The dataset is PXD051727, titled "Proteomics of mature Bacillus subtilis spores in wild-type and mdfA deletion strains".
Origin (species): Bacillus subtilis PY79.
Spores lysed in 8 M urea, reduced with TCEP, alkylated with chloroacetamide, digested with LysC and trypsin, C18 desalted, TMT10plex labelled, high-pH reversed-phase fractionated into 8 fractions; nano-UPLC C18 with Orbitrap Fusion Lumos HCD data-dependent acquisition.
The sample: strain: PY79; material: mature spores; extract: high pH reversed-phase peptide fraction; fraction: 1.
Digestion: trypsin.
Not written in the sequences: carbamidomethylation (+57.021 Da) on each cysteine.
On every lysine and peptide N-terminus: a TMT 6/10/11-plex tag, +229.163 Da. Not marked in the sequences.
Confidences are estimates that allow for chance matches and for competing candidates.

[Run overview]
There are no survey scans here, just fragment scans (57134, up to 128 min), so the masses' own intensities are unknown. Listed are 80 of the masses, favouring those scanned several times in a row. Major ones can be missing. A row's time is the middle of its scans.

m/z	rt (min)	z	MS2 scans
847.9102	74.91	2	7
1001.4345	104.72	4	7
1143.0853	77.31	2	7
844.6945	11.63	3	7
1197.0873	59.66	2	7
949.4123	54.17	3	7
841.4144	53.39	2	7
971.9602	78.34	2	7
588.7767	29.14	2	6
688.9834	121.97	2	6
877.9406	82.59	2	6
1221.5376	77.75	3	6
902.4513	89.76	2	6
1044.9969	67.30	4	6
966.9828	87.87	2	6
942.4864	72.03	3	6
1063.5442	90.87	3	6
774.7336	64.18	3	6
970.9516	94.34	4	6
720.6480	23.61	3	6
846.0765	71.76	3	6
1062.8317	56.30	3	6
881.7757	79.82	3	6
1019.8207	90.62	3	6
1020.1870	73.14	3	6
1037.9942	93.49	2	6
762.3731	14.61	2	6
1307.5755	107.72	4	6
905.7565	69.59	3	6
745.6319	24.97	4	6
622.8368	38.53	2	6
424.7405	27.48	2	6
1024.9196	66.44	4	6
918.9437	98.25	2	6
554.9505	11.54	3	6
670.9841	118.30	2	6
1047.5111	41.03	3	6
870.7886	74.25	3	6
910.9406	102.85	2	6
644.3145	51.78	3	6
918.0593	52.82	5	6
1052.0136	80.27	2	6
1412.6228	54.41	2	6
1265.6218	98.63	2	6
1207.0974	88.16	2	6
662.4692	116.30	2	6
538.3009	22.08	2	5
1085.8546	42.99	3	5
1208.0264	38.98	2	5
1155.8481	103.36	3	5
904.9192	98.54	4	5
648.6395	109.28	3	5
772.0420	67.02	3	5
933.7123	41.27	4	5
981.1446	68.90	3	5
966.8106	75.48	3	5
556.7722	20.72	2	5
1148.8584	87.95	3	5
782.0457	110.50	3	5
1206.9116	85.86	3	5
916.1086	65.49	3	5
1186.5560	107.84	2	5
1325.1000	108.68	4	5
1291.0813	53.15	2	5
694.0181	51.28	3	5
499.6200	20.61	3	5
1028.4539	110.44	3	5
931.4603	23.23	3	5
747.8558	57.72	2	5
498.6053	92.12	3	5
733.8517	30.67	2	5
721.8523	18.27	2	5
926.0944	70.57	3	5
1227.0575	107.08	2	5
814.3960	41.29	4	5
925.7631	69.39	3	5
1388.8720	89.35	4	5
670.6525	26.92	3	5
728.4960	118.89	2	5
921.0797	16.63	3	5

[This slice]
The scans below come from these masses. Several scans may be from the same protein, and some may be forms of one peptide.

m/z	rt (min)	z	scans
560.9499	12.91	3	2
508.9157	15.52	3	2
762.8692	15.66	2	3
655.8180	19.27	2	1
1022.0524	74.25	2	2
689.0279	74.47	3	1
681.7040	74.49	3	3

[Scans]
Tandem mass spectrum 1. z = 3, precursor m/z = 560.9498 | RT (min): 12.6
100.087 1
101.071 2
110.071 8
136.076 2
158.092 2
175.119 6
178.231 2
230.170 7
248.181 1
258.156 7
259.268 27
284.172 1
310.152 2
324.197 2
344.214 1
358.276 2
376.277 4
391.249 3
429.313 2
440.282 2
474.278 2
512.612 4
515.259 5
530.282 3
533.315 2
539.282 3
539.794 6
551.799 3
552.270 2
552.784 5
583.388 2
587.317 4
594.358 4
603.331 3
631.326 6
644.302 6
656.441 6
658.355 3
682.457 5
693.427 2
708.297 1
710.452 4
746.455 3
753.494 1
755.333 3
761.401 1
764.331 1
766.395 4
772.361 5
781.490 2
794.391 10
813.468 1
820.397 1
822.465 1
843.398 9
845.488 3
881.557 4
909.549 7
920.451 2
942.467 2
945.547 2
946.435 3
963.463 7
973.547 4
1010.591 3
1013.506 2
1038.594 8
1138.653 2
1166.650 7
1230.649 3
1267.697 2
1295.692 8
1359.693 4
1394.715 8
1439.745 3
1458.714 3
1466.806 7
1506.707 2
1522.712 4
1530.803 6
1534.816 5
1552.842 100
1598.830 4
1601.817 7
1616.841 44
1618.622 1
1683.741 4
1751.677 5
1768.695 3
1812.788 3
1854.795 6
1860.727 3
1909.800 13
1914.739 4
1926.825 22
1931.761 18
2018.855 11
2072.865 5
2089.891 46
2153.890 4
Proposed sequence: RAM[+15.9949]AVAQEQEM[+15.9949]R
How sure: 90%
Alternatives: none
Source protein: Flotillin-like protein FloA (floA, P54466)
Ions assigned: 175.119 y1 | 708.297 y5 | 845.488 b6 | 973.547 b7 | 551.799 b8^2+ | 1230.649 b9 | 1359.693 b10 | 158.092 y1-NH3 | 258.156 y2-CH4SO | 515.259 y4-CH4SO | 644.302 y5-CH4SO | 772.361 y6-CH4SO | 843.398 y7-CH4SO | 942.467 y8-CH4SO | 1013.506 y9-CH4SO | 440.282 b2-NH3 | 587.317 b3-NH3 | 658.355 b4-NH3 | 710.452 b5-CH4SO | 781.490 b6-CH4SO | 909.549 b7-CH4SO | 1038.594 b8-CH4SO | 1166.650 b9-CH4SO | 1295.692 b10-CH4SO | 358.276 a1 | 429.313 a2 | 945.547 a7 | 101.071 immonium Q | 230.170 cleaved tag

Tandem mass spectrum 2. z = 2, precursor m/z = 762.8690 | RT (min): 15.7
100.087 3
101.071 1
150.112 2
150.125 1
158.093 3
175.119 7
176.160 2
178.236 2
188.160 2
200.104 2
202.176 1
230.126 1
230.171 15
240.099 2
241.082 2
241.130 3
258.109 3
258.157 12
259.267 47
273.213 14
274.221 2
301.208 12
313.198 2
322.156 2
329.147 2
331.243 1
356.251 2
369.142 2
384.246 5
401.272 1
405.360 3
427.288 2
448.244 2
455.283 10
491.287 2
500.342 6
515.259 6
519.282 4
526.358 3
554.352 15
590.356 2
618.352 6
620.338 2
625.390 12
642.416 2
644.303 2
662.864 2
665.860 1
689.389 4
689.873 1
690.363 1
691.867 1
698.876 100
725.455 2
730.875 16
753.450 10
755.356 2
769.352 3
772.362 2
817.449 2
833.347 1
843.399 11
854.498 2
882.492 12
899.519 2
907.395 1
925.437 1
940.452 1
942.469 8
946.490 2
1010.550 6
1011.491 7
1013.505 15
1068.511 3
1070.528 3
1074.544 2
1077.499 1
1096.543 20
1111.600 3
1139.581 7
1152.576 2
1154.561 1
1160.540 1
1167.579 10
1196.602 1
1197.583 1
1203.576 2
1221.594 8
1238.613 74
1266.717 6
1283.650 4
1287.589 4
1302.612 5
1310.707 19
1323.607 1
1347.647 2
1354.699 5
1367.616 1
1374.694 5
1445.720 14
Relative to scan 1, the neutral mass is about 156.10 Da lighter. The peaks in common include that scan's y1. Moved by the same mass: that scan's b6 to 689.389 (b5 here), b7 to 817.449 (b6 here), b9 to 1074.544 (b8 here).
Proposed sequence: AM[+15.9949]AVAQEQEM[+15.9949]R
How sure: 90%
Alternatives: none
Source protein: Flotillin-like protein FloA (floA, P54466)
Ions assigned: 175.119 y1 | 322.156 y2 | 907.395 y7 | 1077.499 y9 | 301.208 b1 | 448.244 b2 | 519.282 b3 | 618.352 b4 | 689.389 b5 | 817.449 b6 | 946.490 b7 | 1074.544 b8 | 158.093 y1-NH3 | 258.157 y2-CH4SO | 515.259 y4-CH4SO | 644.303 y5-CH4SO | 772.362 y6-CH4SO | 843.399 y7-CH4SO | 942.469 y8-CH4SO | 1013.505 y9-CH4SO | 1160.540 y10-CH4SO | 384.246 b2-CH4SO | 455.283 b3-CH4SO | 554.352 b4-CH4SO | 625.390 b5-CH4SO | 753.450 b6-CH4SO | 882.492 b7-CH4SO | 1010.550 b8-CH4SO | 273.213 a1 | 491.287 a3 | 590.356 a4 | 730.875 precursor-CH4SO^2+ | 101.071 immonium Q | 230.171 cleaved tag

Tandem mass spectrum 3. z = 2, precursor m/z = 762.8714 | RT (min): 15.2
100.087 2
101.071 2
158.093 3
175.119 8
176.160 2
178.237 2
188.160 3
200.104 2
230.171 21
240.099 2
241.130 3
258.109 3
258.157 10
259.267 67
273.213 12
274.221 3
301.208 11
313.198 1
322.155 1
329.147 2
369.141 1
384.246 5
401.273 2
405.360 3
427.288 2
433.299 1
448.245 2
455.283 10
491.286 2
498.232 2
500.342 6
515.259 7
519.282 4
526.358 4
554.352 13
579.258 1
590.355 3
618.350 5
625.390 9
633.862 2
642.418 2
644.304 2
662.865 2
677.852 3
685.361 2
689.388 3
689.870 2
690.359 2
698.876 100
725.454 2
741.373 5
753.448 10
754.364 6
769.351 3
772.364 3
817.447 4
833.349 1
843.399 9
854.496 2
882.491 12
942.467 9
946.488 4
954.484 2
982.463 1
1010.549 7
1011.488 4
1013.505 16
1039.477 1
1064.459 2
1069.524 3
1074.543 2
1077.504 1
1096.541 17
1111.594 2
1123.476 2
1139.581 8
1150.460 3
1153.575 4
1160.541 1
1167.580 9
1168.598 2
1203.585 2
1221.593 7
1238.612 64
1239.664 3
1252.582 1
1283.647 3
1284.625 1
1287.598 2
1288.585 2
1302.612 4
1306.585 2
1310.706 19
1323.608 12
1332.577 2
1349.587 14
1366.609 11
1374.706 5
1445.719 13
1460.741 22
Same precursor as scan 2 and at about the same time. The peaks in common include that scan's b4, b5, b6, b7, b8, y1, y2 and y9.
Proposed sequence: AM[+15.9949]AVAQEQEM[+15.9949]R
How sure: 90%
Alternatives: none
Source protein: Flotillin-like protein FloA (floA, P54466)
Ions assigned: 175.119 y1 | 322.155 y2 | 579.258 y4 | 1077.504 y9 | 301.208 b1 | 448.245 b2 | 519.282 b3 | 618.350 b4 | 689.388 b5 | 817.447 b6 | 946.488 b7 | 1074.543 b8 | 1203.585 b9 | 158.093 y1-NH3 | 258.157 y2-CH4SO | 515.259 y4-CH4SO | 644.304 y5-CH4SO | 772.364 y6-CH4SO | 843.399 y7-CH4SO | 942.467 y8-CH4SO | 1013.505 y9-CH4SO | 1160.541 y10-CH4SO | 384.246 b2-CH4SO | 455.283 b3-CH4SO | 554.352 b4-CH4SO | 625.390 b5-CH4SO | 753.448 b6-CH4SO | 882.491 b7-CH4SO | 1010.549 b8-CH4SO | 273.213 a1 | 491.286 a3 | 590.355 a4 | 754.364 precursor-NH3^2+ | 101.071 immonium Q | 230.171 cleaved tag

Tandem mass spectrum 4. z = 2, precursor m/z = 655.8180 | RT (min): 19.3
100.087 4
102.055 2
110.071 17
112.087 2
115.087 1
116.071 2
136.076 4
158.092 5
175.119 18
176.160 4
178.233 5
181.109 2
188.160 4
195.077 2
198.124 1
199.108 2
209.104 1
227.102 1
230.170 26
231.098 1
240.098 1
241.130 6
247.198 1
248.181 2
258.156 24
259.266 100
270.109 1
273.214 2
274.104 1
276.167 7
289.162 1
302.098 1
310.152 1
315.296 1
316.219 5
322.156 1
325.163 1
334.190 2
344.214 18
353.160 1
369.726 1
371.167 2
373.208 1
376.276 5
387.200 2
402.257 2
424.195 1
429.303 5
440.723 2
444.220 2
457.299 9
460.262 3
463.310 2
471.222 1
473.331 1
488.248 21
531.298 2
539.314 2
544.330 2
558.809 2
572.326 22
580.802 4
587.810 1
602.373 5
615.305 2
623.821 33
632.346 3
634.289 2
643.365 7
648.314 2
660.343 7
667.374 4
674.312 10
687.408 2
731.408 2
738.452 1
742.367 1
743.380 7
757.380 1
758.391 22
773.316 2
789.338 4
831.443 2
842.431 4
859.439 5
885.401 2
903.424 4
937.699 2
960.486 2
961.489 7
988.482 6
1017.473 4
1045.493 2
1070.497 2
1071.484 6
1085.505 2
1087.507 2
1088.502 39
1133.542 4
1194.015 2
Proposed sequence: NIDADTEM[+15.9949]R via the M+1 peak
How sure: 99%
Alternatives: none
Source protein: Flotillin-like protein FloA (floA, P54466)
Ions assigned: 175.119 y1 | 322.156 y2 | 344.214 b1 | 457.299 b2 | 572.326 b3 | 643.365 b4 | 758.391 b5 | 859.439 b6 | 988.482 b7 | 158.092 y1-NH3 | 258.156 y2-CH4SO | 387.200 y3-CH4SO | 488.248 y4-CH4SO | 674.312 y6-CH4SO | 789.338 y7-CH4SO | 316.219 a1 | 429.303 a2 | 544.330 a3 | 831.443 a6 | 960.486 a7 | 302.098 internal DAD | 102.055 immonium E | 112.087 immonium R-NH3 | 230.170 cleaved tag | 961.489 a7 isotope

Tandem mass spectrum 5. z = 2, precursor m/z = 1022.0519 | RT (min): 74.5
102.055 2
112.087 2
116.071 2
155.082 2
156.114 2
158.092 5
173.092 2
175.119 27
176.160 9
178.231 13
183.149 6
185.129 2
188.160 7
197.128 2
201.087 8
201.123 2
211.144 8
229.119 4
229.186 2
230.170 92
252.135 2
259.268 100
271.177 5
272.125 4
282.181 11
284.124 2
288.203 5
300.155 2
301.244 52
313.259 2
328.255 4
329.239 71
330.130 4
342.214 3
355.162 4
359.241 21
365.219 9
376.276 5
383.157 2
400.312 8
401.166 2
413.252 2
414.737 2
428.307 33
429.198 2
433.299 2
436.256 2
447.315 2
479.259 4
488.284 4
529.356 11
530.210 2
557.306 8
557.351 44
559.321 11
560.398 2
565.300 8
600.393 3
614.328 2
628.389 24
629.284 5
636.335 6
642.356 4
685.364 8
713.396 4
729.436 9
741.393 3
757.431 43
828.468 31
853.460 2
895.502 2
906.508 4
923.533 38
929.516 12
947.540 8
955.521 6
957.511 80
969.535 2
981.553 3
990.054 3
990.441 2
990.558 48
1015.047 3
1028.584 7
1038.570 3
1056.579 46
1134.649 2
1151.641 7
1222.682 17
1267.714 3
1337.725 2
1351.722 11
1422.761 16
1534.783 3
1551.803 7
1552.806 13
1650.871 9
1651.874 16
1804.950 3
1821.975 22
Proposed sequence: VVEAEAEVPLAM[+15.9949]AEALR
How sure: 99%
Alternatives: none
Source protein: Flotillin-like protein FloA (floA, P54466)
Ions assigned: 175.119 y1 | 288.203 y2 | 359.241 y3 | 488.284 y4 | 559.321 y5 | 329.239 b1 | 428.307 b2 | 557.351 b3 | 628.389 b4 | 757.431 b5 | 828.468 b6 | 957.511 b7 | 1056.579 b8 | 158.092 y1-NH3 | 271.177 y2-NH3 | 342.214 y3-NH3 | 642.356 y6-CH4SO | 713.396 y7-CH4SO | 923.533 y9-CH4SO | 1151.641 y11-CH4SO | 1222.682 y12-CH4SO | 1351.722 y13-CH4SO | 1422.761 y14-CH4SO | 1551.803 y15-CH4SO | 1650.871 y16-CH4SO | 1038.570 b8-H2O | 301.244 a1 | 400.312 a2 | 529.356 a3 | 600.393 a4 | 729.436 a5 | 929.516 a7 | 1028.584 a8 | 990.054 precursor-CH4SO^2+ | 173.092 internal EA-CO | 183.149 internal PL-CO | 185.129 internal LA | 197.128 internal VP | 201.087 internal EA | 201.123 internal VE-CO | 211.144 internal PL | 229.119 internal VE | 272.125 internal AEA | 282.181 internal PLA | 300.155 internal VEA | 330.130 internal EAE | 401.166 internal EAEA | 429.198 internal VEAE | 102.055 immonium E | 112.087 immonium R-NH3 | 230.170 cleaved tag | 1651.874 y16-CH4SO isotope

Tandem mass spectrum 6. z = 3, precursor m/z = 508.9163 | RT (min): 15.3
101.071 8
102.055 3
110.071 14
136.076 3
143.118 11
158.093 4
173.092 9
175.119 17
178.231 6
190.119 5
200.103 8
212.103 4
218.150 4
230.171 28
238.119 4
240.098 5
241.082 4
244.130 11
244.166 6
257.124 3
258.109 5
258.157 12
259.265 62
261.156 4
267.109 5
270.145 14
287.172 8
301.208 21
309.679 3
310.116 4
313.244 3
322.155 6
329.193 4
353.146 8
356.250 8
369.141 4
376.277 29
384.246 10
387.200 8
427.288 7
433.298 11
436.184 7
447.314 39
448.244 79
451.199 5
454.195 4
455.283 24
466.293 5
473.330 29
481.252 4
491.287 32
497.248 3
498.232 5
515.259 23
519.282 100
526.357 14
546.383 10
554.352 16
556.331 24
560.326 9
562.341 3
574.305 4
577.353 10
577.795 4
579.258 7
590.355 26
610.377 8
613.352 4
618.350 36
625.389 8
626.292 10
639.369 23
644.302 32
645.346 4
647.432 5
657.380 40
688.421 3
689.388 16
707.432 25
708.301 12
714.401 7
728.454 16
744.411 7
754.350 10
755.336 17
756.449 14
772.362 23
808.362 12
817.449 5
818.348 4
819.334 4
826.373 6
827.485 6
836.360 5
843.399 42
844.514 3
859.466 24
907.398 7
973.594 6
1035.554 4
The same neutral mass as scan 3, in a different charge state and at about the same time. The peaks in common include that scan's b2, b3, b4, b5, b6, y1, y2 and y4.
Proposed sequence: AM[+15.9949]AVAQEQEM[+15.9949]R
How sure: 99%
Alternatives: none
Source protein: Flotillin-like protein FloA (floA, P54466)
Ions assigned: 175.119 y1 | 322.155 y2 | 451.199 y3 | 579.258 y4 | 708.301 y5 | 836.360 y6 | 907.398 y7 | 301.208 b1 | 448.244 b2 | 519.282 b3 | 618.350 b4 | 689.388 b5 | 817.449 b6 | 158.093 y1-NH3 | 258.157 y2-CH4SO | 387.200 y3-CH4SO | 515.259 y4-CH4SO | 644.302 y5-CH4SO | 772.362 y6-CH4SO | 818.348 y6-H2O | 819.334 y6-NH3 | 843.399 y7-CH4SO | 384.246 b2-CH4SO | 455.283 b3-CH4SO | 554.352 b4-CH4SO | 625.389 b5-CH4SO | 491.287 a3 | 590.355 a4 | 101.071 immonium Q | 102.055 immonium E | 230.171 cleaved tag

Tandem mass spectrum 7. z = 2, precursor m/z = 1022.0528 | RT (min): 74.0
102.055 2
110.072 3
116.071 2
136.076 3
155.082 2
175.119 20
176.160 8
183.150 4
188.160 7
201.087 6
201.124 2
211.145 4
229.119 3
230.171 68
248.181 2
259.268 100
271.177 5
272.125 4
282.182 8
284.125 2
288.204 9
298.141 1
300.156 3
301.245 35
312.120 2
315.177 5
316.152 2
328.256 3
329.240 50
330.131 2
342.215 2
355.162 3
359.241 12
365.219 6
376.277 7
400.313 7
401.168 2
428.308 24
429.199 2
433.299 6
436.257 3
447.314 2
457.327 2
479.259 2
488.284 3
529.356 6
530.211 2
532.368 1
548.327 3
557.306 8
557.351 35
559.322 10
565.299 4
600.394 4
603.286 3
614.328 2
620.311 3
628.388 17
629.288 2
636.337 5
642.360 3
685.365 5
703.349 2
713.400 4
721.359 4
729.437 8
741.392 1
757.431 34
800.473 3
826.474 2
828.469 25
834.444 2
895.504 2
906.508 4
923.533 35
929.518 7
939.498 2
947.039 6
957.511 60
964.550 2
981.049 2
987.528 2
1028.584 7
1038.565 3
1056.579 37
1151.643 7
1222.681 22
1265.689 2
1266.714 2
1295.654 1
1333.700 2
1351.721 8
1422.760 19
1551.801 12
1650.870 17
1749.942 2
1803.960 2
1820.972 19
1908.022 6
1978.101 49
The same precursor as scan 5. The peaks in common include scan 5's b6, b7, b8, y1, y2, y3, y4 and y5.
Proposed sequence: VVEAEAEVPLAM[+15.9949]AEALR
How sure: 99%
Alternatives: none
Source protein: Flotillin-like protein FloA (floA, P54466)
Ions assigned: 175.119 y1 | 288.204 y2 | 359.241 y3 | 488.284 y4 | 559.322 y5 | 987.528 y9 | 329.240 b1 | 428.308 b2 | 557.351 b3 | 628.388 b4 | 757.431 b5 | 828.469 b6 | 957.511 b7 | 1056.579 b8 | 1266.714 b10 | 271.177 y2-NH3 | 342.215 y3-NH3 | 642.360 y6-CH4SO | 713.400 y7-CH4SO | 923.533 y9-CH4SO | 1151.643 y11-CH4SO | 1222.681 y12-CH4SO | 1351.721 y13-CH4SO | 1422.760 y14-CH4SO | 1551.801 y15-CH4SO | 1650.870 y16-CH4SO | 939.498 b7-H2O | 1038.565 b8-H2O | 301.245 a1 | 400.313 a2 | 529.356 a3 | 600.394 a4 | 729.437 a5 | 800.473 a6 | 929.518 a7 | 1028.584 a8 | 183.150 internal PL-CO | 201.087 internal EA | 201.124 internal VE-CO | 211.145 internal PL | 229.119 internal VE | 272.125 internal AEA | 282.182 internal PLA | 300.156 internal VEA | 312.120 internal EAE-H2O | 330.131 internal EAE | 401.168 internal EAEA | 429.199 internal VEAE | 102.055 immonium E | 230.171 cleaved tag

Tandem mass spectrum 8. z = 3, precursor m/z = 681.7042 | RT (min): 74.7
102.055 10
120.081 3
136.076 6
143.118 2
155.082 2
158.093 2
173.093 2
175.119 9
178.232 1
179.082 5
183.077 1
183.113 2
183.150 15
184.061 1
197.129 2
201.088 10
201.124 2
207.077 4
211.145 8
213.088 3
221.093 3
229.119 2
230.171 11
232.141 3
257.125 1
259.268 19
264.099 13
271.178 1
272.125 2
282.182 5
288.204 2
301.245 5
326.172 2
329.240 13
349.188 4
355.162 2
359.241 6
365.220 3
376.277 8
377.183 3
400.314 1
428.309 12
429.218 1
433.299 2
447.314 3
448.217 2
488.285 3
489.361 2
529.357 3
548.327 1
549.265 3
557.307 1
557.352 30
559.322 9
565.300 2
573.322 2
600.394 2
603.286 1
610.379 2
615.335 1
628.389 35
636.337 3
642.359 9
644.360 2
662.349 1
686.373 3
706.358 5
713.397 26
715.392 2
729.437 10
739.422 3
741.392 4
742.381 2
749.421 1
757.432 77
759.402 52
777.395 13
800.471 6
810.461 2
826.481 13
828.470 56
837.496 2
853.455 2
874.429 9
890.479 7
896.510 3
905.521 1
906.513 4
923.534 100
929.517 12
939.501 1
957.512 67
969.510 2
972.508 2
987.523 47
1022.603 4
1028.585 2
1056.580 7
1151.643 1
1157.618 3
Same neutral mass as scan 7, in a different charge state. Recurring here: scan 7's b7, b8, y1, y2, y3, y4, y5 and y9.
Proposed sequence: VVEAEAEVPLAM[+15.9949]AEALR
How sure: 99%
Alternatives: none
Source protein: Flotillin-like protein FloA (floA, P54466)
Ions assigned: 175.119 y1 | 288.204 y2 | 359.241 y3 | 488.285 y4 | 559.322 y5 | 706.358 y6 | 777.395 y7 | 890.479 y8 | 987.523 y9 | 329.240 b1 | 428.309 b2 | 557.352 b3 | 628.389 b4 | 757.432 b5 | 828.470 b6 | 957.512 b7 | 1056.580 b8 | 158.093 y1-NH3 | 271.178 y2-NH3 | 642.359 y6-CH4SO | 713.397 y7-CH4SO | 826.481 y8-CH4SO | 923.534 y9-CH4SO | 1022.603 y10-CH4SO | 1151.643 y11-CH4SO | 610.379 b4-H2O | 739.422 b5-H2O | 810.461 b6-H2O | 939.501 b7-H2O | 301.245 a1 | 400.314 a2 | 529.357 a3 | 600.394 a4 | 729.437 a5 | 800.471 a6 | 929.517 a7 | 1028.585 a8 | 173.093 internal EA-CO | 183.077 internal EA-H2O | 183.150 internal PL-CO | 197.129 internal VP | 201.088 internal EA | 201.124 internal VE-CO | 211.145 internal PL | 229.119 internal VE | 272.125 internal AEA | 282.182 internal PLA | 326.172 internal EVP | 429.218 internal PLAM[+15.9949] | 102.055 immonium E | 230.171 cleaved tag

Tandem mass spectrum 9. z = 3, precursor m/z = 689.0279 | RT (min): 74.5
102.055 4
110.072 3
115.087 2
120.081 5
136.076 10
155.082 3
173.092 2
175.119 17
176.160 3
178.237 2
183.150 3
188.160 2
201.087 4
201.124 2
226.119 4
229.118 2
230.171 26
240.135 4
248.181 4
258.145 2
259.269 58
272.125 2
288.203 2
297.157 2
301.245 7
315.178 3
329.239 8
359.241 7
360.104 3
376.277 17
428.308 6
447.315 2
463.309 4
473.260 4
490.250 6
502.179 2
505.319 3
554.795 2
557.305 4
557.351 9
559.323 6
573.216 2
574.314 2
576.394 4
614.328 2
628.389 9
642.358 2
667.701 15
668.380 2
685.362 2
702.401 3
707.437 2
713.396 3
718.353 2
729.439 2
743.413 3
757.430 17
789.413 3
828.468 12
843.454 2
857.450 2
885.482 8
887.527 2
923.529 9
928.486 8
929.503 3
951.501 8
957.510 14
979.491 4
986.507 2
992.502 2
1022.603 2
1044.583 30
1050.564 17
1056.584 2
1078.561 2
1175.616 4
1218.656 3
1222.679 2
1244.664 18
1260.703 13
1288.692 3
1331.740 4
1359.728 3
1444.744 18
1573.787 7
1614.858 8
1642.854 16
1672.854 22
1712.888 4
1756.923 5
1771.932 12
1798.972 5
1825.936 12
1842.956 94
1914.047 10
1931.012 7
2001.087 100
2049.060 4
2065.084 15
Proposed sequence: VVEAEAEVPLAM[+15.9949]AEALR with a sodium ion in place of a proton (+21.982 Da) (unlocalised)
How sure: 40%
Alternatives: none of these (prob. 60%)
Source protein: Flotillin-like protein FloA (floA, P54466), if the peptide is right
Ions assigned: 175.119 y1 | 288.203 y2 | 359.241 y3 | 559.323 y5 | 329.239 b1 | 428.308 b2 | 557.351 b3 | 628.389 b4 | 757.430 b5 | 828.468 b6 | 979.491 b7 | 1078.561 b8 | 1175.616 b9 | 1288.692 b10 | 1359.728 b11 | 642.358 y6-CH4SO | 713.396 y7-CH4SO | 923.529 y9-CH4SO | 1022.603 y10-CH4SO | 1244.664 y12-CH4SO | 1444.744 y14-CH4SO | 1573.787 y15-CH4SO | 1672.854 y16-CH4SO | 1642.854 b14-CH4SO | 301.245 a1 | 729.439 a5 | 951.501 a7 | 1050.564 a8 | 1260.703 a10 | 1331.740 a11 | 667.701 precursor-CH4SO^3+ | 2065.084 precursor | 102.055 immonium E | 230.171 cleaved tag

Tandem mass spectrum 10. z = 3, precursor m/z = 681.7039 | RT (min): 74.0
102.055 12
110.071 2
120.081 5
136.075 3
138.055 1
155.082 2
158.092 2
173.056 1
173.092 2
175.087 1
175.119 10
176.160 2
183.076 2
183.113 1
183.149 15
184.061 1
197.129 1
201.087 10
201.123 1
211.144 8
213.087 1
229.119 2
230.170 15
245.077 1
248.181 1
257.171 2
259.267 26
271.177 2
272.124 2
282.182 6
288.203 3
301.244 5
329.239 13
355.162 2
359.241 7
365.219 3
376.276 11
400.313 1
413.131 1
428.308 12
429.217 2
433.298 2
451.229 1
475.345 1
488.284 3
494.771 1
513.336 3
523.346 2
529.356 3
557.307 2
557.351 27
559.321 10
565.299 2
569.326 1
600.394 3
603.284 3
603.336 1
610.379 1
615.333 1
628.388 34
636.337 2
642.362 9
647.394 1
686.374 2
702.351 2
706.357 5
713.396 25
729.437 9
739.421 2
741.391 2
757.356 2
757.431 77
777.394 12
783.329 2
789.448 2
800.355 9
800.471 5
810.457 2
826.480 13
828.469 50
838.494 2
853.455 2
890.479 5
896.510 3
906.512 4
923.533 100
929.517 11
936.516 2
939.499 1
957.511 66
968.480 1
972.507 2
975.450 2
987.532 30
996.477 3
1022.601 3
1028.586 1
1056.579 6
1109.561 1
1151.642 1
The same neutral mass as scan 5, at another charge. Shared peaks include scan 5's b6, b7, b8, y1, y2, y3, y4 and y5.
Proposed sequence: VVEAEAEVPLAM[+15.9949]AEALR
How sure: 99%
Alternatives: none
Source protein: Flotillin-like protein FloA (floA, P54466)
Ions assigned: 175.119 y1 | 288.203 y2 | 359.241 y3 | 488.284 y4 | 559.321 y5 | 706.357 y6 | 777.394 y7 | 890.479 y8 | 987.532 y9 | 329.239 b1 | 428.308 b2 | 557.351 b3 | 628.388 b4 | 757.431 b5 | 828.469 b6 | 957.511 b7 | 1056.579 b8 | 158.092 y1-NH3 | 271.177 y2-NH3 | 642.362 y6-CH4SO | 713.396 y7-CH4SO | 826.480 y8-CH4SO | 923.533 y9-CH4SO | 1022.601 y10-CH4SO | 1151.642 y11-CH4SO | 610.379 b4-H2O | 739.421 b5-H2O | 810.457 b6-H2O | 939.499 b7-H2O | 301.244 a1 | 400.313 a2 | 529.356 a3 | 600.394 a4 | 729.437 a5 | 800.471 a6 | 929.517 a7 | 1028.586 a8 | 173.092 internal EA-CO | 183.076 internal EA-H2O | 183.149 internal PL-CO | 197.129 internal VP | 201.087 internal EA | 201.123 internal VE-CO | 211.144 internal PL | 229.119 internal VE | 272.124 internal AEA | 282.182 internal PLA | 429.217 internal PLAM[+15.9949] | 102.055 immonium E | 230.170 cleaved tag

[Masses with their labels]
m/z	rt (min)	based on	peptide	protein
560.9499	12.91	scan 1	RAM[+15.9949]AVAQEQEM[+15.9949]R	floA
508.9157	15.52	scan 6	AM[+15.9949]AVAQEQEM[+15.9949]R	floA
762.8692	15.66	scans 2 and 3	AM[+15.9949]AVAQEQEM[+15.9949]R	floA
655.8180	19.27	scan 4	NIDADTEM[+15.9949]R via the M+1 peak	floA
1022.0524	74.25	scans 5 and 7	VVEAEAEVPLAM[+15.9949]AEALR	floA
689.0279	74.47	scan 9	VVEAEAEVPLAM[+15.9949]AEALR and a sodium ion in place of a proton (+21.982 Da), position not fixed by the fragments (only a guess)	floA, if the peptide is right
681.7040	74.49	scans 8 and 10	VVEAEAEVPLAM[+15.9949]AEALR	floA

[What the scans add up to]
- Scans 1, 2, 3, 4, 5, 6, 7, 8 and 10: 4 peptides of Flotillin-like protein FloA (floA, P54466). These scans cover residues 255-266, 276-292 and 306-314 of its 331 residues. Scan 9 may belong here too.